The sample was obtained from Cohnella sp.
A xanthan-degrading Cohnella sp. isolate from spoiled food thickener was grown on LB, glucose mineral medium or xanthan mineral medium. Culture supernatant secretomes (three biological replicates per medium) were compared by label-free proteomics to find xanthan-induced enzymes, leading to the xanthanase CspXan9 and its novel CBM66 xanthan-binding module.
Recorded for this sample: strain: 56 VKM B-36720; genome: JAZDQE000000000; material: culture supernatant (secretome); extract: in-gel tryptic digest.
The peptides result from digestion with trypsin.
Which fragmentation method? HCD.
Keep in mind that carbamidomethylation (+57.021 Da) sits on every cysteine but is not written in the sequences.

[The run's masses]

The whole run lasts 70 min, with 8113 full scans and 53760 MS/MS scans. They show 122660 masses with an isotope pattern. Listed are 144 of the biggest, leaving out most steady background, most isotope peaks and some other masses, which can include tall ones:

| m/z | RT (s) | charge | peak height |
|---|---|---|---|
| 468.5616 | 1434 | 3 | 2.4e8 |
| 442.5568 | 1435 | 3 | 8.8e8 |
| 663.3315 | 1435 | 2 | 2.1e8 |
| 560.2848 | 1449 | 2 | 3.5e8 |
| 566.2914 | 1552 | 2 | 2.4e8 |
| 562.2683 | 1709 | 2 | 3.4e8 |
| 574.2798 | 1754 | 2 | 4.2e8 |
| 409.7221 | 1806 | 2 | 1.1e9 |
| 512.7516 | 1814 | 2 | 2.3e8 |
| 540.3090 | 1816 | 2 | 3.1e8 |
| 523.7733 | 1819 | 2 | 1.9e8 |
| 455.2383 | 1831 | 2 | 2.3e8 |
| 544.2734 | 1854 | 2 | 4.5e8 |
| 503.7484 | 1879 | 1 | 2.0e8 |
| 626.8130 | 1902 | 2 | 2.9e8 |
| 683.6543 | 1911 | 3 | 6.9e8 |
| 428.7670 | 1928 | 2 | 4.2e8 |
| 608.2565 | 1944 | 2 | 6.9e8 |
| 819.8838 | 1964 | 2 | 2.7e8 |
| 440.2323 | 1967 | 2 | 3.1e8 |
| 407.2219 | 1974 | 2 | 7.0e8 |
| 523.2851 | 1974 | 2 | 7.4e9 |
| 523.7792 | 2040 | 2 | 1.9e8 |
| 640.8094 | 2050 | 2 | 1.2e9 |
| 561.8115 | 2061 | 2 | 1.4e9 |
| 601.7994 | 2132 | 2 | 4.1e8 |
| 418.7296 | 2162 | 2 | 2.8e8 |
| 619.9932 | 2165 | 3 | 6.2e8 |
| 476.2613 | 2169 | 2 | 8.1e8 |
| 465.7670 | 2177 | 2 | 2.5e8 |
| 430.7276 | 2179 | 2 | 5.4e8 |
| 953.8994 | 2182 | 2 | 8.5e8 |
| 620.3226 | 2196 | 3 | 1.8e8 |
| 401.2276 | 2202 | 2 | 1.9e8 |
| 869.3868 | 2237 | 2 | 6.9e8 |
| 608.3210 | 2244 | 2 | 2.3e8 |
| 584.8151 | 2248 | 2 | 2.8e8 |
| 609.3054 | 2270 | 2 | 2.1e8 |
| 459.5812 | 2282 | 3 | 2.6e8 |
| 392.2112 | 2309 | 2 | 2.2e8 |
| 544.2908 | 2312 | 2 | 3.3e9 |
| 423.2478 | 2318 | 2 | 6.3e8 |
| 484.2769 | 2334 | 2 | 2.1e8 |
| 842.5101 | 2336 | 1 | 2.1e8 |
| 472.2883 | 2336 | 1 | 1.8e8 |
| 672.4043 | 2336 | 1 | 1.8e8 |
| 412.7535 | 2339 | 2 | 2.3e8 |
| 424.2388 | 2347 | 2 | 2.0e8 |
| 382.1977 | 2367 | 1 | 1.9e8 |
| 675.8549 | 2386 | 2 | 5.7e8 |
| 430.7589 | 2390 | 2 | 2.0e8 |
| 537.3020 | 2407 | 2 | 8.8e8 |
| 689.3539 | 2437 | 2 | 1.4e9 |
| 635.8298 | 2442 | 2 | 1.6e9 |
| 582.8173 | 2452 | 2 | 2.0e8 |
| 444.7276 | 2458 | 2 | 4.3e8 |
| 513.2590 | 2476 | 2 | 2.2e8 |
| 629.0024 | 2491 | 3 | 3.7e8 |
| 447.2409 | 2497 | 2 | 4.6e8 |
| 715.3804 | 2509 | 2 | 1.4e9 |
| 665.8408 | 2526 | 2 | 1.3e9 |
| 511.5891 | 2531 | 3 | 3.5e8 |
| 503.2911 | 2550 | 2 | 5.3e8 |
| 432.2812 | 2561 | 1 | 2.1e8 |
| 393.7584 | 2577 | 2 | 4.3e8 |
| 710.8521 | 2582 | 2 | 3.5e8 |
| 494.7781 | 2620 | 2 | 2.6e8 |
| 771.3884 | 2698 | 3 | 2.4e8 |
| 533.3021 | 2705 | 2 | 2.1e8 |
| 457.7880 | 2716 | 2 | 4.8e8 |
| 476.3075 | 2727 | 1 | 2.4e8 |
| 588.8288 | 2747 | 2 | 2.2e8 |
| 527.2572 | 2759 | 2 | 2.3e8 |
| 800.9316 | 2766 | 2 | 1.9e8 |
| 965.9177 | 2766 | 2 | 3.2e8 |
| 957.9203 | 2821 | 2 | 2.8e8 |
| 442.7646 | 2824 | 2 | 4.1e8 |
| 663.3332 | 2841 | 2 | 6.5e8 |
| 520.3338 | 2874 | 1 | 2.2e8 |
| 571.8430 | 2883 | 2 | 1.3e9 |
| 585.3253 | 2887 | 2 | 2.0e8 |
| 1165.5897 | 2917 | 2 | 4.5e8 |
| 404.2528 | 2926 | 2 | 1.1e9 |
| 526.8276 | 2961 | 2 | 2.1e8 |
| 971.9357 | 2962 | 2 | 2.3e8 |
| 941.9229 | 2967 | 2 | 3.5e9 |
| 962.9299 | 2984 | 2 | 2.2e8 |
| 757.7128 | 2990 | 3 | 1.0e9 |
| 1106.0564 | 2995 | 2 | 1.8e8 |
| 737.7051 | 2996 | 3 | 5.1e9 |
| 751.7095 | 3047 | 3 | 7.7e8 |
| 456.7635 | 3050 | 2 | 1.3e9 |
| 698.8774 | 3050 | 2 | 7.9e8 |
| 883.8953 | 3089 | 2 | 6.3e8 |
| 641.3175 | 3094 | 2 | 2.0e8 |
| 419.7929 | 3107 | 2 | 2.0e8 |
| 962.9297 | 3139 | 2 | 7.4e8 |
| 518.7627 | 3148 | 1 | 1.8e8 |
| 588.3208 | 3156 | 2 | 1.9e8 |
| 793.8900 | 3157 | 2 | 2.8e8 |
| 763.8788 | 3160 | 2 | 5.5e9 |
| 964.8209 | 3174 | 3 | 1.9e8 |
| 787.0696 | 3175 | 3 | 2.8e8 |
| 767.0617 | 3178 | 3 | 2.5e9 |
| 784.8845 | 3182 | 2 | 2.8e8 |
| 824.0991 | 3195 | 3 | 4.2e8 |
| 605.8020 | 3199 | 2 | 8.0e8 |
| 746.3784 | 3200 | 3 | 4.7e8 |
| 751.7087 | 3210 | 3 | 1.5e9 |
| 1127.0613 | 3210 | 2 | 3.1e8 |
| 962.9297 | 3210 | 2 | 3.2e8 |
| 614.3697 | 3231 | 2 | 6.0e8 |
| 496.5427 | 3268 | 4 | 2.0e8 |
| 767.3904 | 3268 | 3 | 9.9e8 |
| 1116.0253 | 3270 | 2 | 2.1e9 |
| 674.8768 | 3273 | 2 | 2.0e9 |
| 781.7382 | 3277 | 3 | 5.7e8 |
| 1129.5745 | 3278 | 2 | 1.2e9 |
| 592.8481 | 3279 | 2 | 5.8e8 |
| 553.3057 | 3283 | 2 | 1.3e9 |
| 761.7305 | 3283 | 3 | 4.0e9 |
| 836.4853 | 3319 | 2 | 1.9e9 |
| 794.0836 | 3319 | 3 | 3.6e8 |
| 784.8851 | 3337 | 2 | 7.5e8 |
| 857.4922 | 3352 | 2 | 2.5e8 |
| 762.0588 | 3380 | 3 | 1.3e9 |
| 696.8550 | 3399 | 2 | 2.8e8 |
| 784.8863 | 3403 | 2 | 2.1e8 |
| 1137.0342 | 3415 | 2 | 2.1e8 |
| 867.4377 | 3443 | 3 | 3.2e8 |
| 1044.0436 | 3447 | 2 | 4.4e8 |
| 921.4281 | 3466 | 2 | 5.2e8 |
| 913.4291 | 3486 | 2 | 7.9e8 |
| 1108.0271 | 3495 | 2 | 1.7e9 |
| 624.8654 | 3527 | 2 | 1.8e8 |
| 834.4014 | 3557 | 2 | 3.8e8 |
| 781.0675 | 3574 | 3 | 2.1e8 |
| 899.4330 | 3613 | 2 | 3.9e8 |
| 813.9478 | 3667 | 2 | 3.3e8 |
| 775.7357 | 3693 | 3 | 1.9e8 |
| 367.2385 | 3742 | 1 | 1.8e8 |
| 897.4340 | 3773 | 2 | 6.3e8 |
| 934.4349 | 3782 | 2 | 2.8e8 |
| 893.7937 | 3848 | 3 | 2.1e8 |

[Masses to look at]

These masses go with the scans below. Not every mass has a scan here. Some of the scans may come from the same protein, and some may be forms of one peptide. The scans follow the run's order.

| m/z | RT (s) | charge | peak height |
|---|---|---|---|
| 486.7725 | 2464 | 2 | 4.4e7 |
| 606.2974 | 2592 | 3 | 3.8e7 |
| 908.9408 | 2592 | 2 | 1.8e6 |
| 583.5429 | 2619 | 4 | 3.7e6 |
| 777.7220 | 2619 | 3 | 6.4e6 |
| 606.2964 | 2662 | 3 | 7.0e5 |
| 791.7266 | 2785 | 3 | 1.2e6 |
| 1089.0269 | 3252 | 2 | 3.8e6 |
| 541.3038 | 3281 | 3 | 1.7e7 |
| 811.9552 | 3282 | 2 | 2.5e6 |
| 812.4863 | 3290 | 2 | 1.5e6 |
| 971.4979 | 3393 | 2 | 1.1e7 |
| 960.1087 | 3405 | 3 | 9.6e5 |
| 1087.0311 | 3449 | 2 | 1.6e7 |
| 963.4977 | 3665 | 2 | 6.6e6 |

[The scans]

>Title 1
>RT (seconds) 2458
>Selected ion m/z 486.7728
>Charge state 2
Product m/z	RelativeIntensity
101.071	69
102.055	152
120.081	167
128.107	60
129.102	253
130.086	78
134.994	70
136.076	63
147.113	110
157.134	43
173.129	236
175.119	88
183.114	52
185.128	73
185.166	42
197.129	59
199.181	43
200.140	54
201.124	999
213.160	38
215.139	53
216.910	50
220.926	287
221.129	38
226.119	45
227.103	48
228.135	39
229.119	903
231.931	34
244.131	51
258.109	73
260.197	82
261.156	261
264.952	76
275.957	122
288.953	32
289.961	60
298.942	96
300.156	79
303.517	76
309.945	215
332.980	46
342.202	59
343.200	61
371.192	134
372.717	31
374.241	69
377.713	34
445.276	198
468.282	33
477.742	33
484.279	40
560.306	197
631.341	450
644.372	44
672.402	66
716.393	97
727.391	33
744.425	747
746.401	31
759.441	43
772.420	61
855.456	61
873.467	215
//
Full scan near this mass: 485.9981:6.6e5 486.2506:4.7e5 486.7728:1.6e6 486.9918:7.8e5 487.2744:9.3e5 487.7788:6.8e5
Proposed peptides:
1. VEIADALNK | 0.99
Marked peaks: a2 at 201.124, b2 at 229.119, y7 at 744.425, y6 at 631.341, y2 at 261.156, y1-H2O at 129.102, y8 at 873.467, y4 at 445.276, y5 at 560.306, imm E at 102.055, IADA internal at 371.192, y1 at 147.113, IAD internal at 300.156, y1-NH3 at 130.086, ADA internal at 258.109, IA internal at 185.128, y3 at 374.241, y8-H2O at 855.456, b3 at 342.202, LN-CO internal at 200.140, y2-NH3 at 244.131, IA-CO internal at 157.134, LN internal at 228.135, y7-NH3 at 727.391, y7++ at 372.717

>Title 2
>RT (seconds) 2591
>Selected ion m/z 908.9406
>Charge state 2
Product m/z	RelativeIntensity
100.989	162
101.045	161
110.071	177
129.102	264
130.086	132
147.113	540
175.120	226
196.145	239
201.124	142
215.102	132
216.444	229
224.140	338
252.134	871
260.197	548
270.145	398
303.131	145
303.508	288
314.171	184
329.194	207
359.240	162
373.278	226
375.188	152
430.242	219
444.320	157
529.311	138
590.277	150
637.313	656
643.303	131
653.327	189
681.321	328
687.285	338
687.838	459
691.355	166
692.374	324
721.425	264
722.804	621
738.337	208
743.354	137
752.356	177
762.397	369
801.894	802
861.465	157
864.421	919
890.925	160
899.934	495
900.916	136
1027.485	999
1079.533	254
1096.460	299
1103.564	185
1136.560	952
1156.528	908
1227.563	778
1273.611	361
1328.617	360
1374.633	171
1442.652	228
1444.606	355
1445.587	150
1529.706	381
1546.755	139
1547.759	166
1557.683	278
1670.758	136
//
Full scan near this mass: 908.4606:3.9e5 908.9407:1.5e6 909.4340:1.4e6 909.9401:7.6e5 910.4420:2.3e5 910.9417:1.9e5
Proposed peptides:
1. VDVETHGGGEDYNALLK | 0.99
Marked peaks: y11 at 1136.560, y15++ at 801.894, y12++ at 637.313, b14++ at 722.804, y2 at 260.197, y1 at 147.113, precursor-H2O++ at 899.934, y13++ at 687.838, y12 at 1273.611, b14 at 1444.606, b13++ at 687.285, b6 at 681.321, b11 at 1096.460, b15 at 1557.683, y1-H2O at 129.102, y6 at 721.425, y10 at 1079.533, y3 at 373.278, b7 at 738.337, a6 at 653.327, b3 at 314.171, y14++ at 752.356, imm H at 110.071, y4 at 444.320, y14-H2O++ at 743.354, b16 at 1670.758, y1-NH3 at 130.086, b2 at 215.102
Probably mixed in: SSISNTAEYGDYVTGPR (2+, m/z 908.92): y1 at 175.120, y3 at 329.194, b4 at 375.188, y4 at 430.242, y5 at 529.311, b6 at 590.277, y6 at 692.374, y8 at 864.421, y9 at 1027.485, y10 at 1156.528, y11 at 1227.563, y12 at 1328.617, y13 at 1442.652

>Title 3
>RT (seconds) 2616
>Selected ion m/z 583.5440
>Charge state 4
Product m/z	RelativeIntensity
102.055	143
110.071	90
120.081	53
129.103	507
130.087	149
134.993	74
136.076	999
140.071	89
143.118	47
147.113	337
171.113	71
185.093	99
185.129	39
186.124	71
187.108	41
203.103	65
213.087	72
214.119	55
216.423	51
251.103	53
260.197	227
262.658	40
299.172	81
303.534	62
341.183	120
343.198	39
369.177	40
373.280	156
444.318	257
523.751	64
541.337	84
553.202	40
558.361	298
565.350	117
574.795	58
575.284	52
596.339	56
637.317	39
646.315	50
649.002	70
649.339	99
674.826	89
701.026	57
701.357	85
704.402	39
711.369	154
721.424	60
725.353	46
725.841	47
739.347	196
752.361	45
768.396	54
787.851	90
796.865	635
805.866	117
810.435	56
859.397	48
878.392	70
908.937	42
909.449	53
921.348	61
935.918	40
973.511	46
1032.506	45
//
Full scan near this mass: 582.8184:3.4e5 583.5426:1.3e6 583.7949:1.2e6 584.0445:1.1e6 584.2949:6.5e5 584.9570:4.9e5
Compared with scan 2, the neutral mass is about 514.28 Da heavier. Shared peaks include that scan's y1, y2, y3, y4, y6, y12++ and y14++.
Proposed peptides:
1. ETGVKVDVETHGGGEDYNALLK | 0.99
Marked peaks: imm Y at 136.076, b16-H2O++ at 796.865, y1-H2O at 129.103, y1 at 147.113, y5 at 558.361, y4 at 444.318, y2 at 260.197, b15-H2O++ at 739.347, y3 at 373.280, b7-H2O at 711.369, y1-NH3 at 130.087, a1 at 102.055, b16++ at 805.866, y18+++ iso1 at 649.339, imm H at 110.071, b14-H2O++ at 674.826, y20+++ iso1 at 701.357, y5-NH3 at 541.337, NAL internal at 299.172, b2-H2O at 213.087, b17-H2O++ at 878.392, y18+++ at 649.002, a2 at 203.103, y6 at 721.424, y20+++ at 701.026, b6-H2O at 596.339, b8-H2O at 810.435, b13-H2O++ at 646.315, y16++ at 859.397, y14++ at 752.361, y17++ at 908.937, b4-H2O at 369.177, b18-NH3++ at 935.918, AL internal at 185.129, y6-NH3 at 704.402, y12++ at 637.317, KVD internal at 343.198

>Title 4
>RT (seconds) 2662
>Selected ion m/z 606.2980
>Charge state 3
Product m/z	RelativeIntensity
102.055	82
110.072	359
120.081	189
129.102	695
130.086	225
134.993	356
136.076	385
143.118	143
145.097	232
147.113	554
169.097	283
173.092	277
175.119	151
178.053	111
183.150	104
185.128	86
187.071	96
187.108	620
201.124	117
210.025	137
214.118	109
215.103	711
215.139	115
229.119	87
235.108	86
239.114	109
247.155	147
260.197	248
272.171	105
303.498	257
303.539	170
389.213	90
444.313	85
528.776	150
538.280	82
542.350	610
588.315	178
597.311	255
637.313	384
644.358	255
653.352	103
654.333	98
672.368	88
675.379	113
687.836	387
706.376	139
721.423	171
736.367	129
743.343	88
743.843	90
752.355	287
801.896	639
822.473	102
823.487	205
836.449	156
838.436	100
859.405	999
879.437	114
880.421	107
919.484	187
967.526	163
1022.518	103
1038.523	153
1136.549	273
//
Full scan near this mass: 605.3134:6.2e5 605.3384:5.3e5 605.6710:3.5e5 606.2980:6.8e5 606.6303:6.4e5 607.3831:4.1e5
The same neutral mass as scan 2, in a different charge state. Recurring here: that scan's y2, y4, y6, y11, y12++, y13++, y14++ and y15++.
Proposed peptides:
1. VDVETHGGGEDYNALLK | 0.99
Marked peaks: y16++ at 859.405, b2 at 215.103, y1-H2O at 129.102, y15++ at 801.896, a2 at 187.108, y1 at 147.113, y13++ at 687.836, imm Y at 136.076, y12++ at 637.313, imm H at 110.072, y14++ at 752.355, y11 at 1136.549, y2 at 260.197, y1-NH3 at 130.086, y6 at 721.423, y7 at 836.449, VE-CO internal at 201.124, TH internal at 239.114, y9 at 1022.518, GE internal at 187.071, y14-NH3++ at 743.843, y14-H2O++ at 743.343, VE internal at 229.119, AL internal at 185.128, y4 at 444.313, imm E at 102.055

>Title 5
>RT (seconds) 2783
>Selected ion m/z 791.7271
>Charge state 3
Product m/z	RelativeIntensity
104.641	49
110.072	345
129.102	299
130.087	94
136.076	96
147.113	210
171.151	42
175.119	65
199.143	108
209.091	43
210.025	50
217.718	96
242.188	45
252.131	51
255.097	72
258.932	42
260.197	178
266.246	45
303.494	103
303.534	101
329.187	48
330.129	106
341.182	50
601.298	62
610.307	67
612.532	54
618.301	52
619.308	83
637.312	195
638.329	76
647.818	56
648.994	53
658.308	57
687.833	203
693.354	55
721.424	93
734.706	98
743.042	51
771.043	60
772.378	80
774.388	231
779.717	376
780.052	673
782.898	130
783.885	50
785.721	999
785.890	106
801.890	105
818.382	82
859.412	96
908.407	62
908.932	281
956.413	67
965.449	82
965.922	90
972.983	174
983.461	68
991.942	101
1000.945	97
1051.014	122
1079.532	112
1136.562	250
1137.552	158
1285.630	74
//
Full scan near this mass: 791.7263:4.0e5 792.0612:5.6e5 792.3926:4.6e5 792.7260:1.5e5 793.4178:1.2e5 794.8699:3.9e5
Against scan 3, the neutral mass is about 42.01 Da heavier. Recurring here: scan 3's y1, y2, y6, y12++, y16++ and y17++.
Proposed peptides:
1. (+42.01)-ETGVKVDVETHGGGEDYNALLK | 0.75
Marked peaks: precursor-H2O+++ at 785.721, imm H at 110.072, y1-H2O at 129.102, y17++ at 908.932, y11 at 1136.562, y1 at 147.113, y13++ at 687.833, y12++ at 637.312, y2 at 260.197, y18++ at 972.983, y20++ at 1051.014, y10 at 1079.532, b3 at 330.129, y15++ at 801.890, b19-H2O++ at 991.942, y21+++ at 734.706, b19++ at 1000.945, y16++ at 859.412, imm Y at 136.076, y1-NH3 at 130.087, y6 at 721.424, b11++ at 619.308, b2-H2O at 255.097, b18-H2O++ at 956.413, b11-H2O++ at 610.307, b17++ at 908.407, b12++ at 647.818, y2-H2O at 242.188

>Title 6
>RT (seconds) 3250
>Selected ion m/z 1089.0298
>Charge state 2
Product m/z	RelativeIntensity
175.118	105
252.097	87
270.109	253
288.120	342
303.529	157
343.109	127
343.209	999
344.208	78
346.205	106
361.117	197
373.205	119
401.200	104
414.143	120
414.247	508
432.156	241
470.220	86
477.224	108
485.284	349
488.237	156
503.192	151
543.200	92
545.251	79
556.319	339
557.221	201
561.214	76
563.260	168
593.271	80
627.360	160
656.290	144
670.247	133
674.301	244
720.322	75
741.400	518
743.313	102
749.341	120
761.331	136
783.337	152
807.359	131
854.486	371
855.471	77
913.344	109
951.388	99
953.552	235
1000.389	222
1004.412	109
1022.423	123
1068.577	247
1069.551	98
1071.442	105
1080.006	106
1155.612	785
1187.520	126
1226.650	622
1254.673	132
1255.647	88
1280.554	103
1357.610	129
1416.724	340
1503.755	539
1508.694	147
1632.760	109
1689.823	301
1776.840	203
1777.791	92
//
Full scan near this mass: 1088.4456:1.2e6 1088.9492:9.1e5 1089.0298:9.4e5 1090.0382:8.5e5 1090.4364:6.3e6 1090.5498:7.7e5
Proposed peptides:
1. ATDLSGEAW(+3.99)ATDVVNSAAAPAR | 0.30
Marked peaks: y3 at 343.209, y15 at 1503.755, y4 at 414.247, y5 at 485.284, b3 at 288.120, y6 at 556.319, y17 at 1689.823, b3-H2O at 270.109, b7 at 674.301, y18 at 1776.840, b5 at 488.237, b7-H2O at 656.290, precursor-H2O++ at 1080.006, y1 at 175.118, b4 at 401.200, b5-H2O at 470.220, b6 at 545.251

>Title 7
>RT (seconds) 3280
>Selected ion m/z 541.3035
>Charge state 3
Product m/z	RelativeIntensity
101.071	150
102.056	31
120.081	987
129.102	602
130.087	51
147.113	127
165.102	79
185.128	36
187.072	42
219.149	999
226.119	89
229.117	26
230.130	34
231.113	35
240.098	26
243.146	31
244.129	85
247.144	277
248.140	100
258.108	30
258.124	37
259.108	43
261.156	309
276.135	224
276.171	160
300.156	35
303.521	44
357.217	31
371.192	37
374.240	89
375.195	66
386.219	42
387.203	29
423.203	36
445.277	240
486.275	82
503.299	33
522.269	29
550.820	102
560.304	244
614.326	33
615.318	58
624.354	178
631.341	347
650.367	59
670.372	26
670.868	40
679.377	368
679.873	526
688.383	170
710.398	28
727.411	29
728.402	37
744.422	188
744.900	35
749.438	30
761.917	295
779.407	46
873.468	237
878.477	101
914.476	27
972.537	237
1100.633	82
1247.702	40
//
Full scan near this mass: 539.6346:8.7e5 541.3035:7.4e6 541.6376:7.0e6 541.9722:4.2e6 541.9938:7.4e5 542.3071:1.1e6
Against scan 1, this peptide measures about 649.36 Da heavier. Shared peaks include scan 1's y1, y2, y3, y4, y5, y6, y7 and y8. Shifted by that mass: scan 1's b2 to 878.477 (b7 here).
Proposed peptides:
1. VFQFKVEIADALNK | 0.99
Marked peaks: a2 at 219.149, imm F at 120.081, y1-H2O at 129.102, y12-NH3++ at 679.873, y12-H2O++ at 679.377, y6 at 631.341, y2 at 261.156, y13++ at 761.917, b2 at 247.144, y5 at 560.304, y4 at 445.277, y9 at 972.537, y8 at 873.468, FQ internal at 276.135, y7 at 744.422, y11++ at 624.354, y12++ at 688.383, FK internal at 276.171, imm Q at 101.071, y1 at 147.113, y10++ at 550.820, b7 at 878.477, FQ-CO internal at 248.140, y3 at 374.240, y2-NH3 at 244.129, y10 at 1100.633, b5 at 650.367, y1-NH3 at 130.087, AD internal at 187.072, y11 at 1247.702, IADA internal at 371.192, IA internal at 185.128, FQF internal at 423.203, IAD internal at 300.156, QFKV internal at 503.299, y2-H2O at 243.146, imm E at 102.056, y3-NH3 at 357.217, ADA internal at 258.108, b6 at 749.438, b4 at 522.269, VE internal at 229.117

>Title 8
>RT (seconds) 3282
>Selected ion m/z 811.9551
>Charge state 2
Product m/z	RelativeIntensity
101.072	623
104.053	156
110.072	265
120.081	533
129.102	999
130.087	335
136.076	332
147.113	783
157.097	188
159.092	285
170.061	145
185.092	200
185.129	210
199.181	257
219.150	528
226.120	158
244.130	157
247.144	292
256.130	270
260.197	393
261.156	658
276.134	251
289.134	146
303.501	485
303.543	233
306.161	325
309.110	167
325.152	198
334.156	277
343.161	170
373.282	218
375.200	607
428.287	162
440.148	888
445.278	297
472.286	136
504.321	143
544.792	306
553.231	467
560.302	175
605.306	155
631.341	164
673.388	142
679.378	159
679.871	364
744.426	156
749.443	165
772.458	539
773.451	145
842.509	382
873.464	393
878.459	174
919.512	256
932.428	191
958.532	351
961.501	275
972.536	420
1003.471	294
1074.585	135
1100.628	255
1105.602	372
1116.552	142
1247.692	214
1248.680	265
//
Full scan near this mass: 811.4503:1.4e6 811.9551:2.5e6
Proposed peptides:
1. VFQFKVEIADALNK at M+1 | 0.99
Marked peaks: y1-H2O at 129.102, y1 at 147.113, y2 at 261.156, imm Q at 101.072, b3 at 375.200, imm F at 120.081, a2 at 219.150, y9 at 972.536, y8 at 873.464, y12-NH3++ at 679.871, y1-NH3 at 130.087, y4 at 445.278, b2 at 247.144, b11 at 1248.680, y10 at 1100.628, y11 at 1247.692, y5 at 560.302, b6 at 749.443, y6 at 631.341, y12-H2O++ at 679.378, y2-NH3 at 244.130, y7 at 744.426

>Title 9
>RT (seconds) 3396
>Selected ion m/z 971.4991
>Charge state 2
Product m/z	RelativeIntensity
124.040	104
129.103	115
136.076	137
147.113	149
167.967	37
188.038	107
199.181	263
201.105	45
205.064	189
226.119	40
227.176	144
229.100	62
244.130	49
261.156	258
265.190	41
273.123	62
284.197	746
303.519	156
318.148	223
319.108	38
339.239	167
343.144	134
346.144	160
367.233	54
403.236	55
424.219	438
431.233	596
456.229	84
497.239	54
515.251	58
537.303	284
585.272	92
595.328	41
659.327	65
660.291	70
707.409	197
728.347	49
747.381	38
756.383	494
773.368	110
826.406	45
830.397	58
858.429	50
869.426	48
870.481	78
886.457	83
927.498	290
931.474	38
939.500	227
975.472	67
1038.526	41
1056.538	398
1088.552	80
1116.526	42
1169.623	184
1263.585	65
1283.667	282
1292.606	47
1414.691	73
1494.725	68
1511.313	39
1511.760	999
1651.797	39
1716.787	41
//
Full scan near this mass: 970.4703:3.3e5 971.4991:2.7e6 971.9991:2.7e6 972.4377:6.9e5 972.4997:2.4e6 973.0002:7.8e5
Proposed peptides: no confident match

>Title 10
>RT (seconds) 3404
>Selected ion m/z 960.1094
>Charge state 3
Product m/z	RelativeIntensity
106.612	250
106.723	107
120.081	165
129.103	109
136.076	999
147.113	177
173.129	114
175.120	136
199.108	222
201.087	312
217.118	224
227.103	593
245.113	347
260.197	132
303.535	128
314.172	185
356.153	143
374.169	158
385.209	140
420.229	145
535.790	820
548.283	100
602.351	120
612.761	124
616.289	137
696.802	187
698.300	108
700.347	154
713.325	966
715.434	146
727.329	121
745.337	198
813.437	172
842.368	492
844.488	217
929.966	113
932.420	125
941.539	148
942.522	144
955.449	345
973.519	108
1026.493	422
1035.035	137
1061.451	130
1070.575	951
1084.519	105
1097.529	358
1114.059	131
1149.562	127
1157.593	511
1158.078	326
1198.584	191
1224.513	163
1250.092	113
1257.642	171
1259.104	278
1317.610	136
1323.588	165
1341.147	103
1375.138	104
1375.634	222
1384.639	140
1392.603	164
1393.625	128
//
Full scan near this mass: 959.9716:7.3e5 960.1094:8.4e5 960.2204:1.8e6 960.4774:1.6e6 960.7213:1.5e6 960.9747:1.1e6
Proposed peptides:
1. AEIASGSEPEIFNSEGYAALEPYYDR | 0.99
Marked peaks: imm Y at 136.076, y5 at 713.325, y6 at 842.368, y8 at 1026.493, y9 at 1097.529, y7 at 955.449, b2 at 201.087, b8 at 745.337, b3 at 314.172, imm F at 120.081, b4 at 385.209, b7 at 616.289, y11 at 1317.610, y1 at 175.120, b8-H2O at 727.329, b11 at 1084.519

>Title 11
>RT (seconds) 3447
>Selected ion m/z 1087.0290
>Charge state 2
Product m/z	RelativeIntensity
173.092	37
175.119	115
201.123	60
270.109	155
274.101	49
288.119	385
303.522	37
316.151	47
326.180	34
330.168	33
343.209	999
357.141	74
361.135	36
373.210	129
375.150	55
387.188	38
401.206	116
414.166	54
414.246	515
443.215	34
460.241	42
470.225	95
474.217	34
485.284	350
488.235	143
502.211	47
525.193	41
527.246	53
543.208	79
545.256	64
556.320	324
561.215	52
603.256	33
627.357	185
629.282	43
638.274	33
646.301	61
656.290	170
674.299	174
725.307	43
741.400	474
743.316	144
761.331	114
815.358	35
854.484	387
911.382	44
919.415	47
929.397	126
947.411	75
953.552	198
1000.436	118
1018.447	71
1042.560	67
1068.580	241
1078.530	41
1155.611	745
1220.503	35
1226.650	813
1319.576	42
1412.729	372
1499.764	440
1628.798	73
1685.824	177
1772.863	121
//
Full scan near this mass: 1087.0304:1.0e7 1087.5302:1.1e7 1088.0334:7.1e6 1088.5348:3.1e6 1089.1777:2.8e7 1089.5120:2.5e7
Proposed peptides:
1. ATDLSGEAWATDVVNSAAAPAR | 0.99
Marked peaks: y3 at 343.209, y4 at 414.246, y15 at 1499.764, b3 at 288.119, y5 at 485.284, y6 at 556.320, y17 at 1685.824, b7 at 674.299, b7-H2O at 656.290, b3-H2O at 270.109, b5 at 488.235, a4 at 373.210, y18 at 1772.863, b4 at 401.206, y1 at 175.119, b5-H2O at 470.225, y16 at 1628.798, b6 at 545.256, a7 at 646.301, LS internal at 201.123, b6-H2O at 527.246, DLS internal at 316.151, a5 at 460.241, LSGE internal at 387.188, b2 at 173.092, y3-NH3 at 326.180, TDL internal at 330.168

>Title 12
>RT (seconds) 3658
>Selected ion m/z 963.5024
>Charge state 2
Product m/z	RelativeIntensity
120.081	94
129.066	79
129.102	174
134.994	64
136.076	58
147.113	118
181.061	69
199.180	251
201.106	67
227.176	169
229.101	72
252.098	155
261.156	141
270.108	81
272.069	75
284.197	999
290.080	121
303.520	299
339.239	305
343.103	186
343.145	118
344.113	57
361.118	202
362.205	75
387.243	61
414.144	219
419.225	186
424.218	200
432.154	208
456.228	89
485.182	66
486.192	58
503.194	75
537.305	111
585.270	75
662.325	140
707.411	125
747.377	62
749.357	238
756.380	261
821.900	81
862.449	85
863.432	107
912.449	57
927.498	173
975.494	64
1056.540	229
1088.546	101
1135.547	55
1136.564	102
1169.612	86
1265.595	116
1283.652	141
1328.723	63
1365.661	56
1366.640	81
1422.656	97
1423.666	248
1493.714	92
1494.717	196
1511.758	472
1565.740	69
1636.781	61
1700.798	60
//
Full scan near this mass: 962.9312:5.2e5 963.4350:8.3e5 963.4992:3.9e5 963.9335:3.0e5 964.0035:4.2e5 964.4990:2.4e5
Proposed peptides: unassigned

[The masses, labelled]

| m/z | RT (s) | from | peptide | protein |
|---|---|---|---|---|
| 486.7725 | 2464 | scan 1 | VEIADALNK | Extracellular solute-binding protein (A0ABT6TP79) |
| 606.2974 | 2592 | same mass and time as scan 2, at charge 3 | VDVETHGGGEDYNALLK | Extracellular solute-binding protein (A0ABT6TP79) |
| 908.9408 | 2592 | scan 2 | VDVETHGGGEDYNALLK | Extracellular solute-binding protein (A0ABT6TP79) |
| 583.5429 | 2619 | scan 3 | ETGVKVDVETHGGGEDYNALLK | Extracellular solute-binding protein (A0ABT6TP79) |
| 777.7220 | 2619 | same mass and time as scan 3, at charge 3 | ETGVKVDVETHGGGEDYNALLK | Extracellular solute-binding protein (A0ABT6TP79) |
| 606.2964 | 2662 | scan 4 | VDVETHGGGEDYNALLK | Extracellular solute-binding protein (A0ABT6TP79) |
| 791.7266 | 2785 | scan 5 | (+42.01)-ETGVKVDVETHGGGEDYNALLK (uncertain) | Extracellular solute-binding protein (A0ABT6TP79), if the peptide is right |
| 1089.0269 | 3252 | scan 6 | ATDLSGEAW(+3.99)ATDVVNSAAAPAR (only a guess) | Extracellular solute-binding protein (A0ABT6TP79), if the peptide is right |
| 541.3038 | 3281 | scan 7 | VFQFKVEIADALNK | Extracellular solute-binding protein (A0ABT6TP79) |
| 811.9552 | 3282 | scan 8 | VFQFKVEIADALNK at M+1 | Extracellular solute-binding protein (A0ABT6TP79) |
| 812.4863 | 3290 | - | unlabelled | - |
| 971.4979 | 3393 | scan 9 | unlabelled | - |
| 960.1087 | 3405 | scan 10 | AEIASGSEPEIFNSEGYAALEPYYDR | Extracellular solute-binding protein (A0ABT6TP79) |
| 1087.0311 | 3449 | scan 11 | ATDLSGEAWATDVVNSAAAPAR | Extracellular solute-binding protein (A0ABT6TP79) |
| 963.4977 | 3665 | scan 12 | unlabelled | - |

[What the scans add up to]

- Scans 1, 2, 3, 4, 7, 8, 10 and 11: 6 peptides of Extracellular solute-binding protein (KB449_26640, A0ABT6TP79, Cohnella hashimotonis). These scans cover residues 62-75 and 83-152 of its 439 residues. Scans 5 and 6 may belong here too.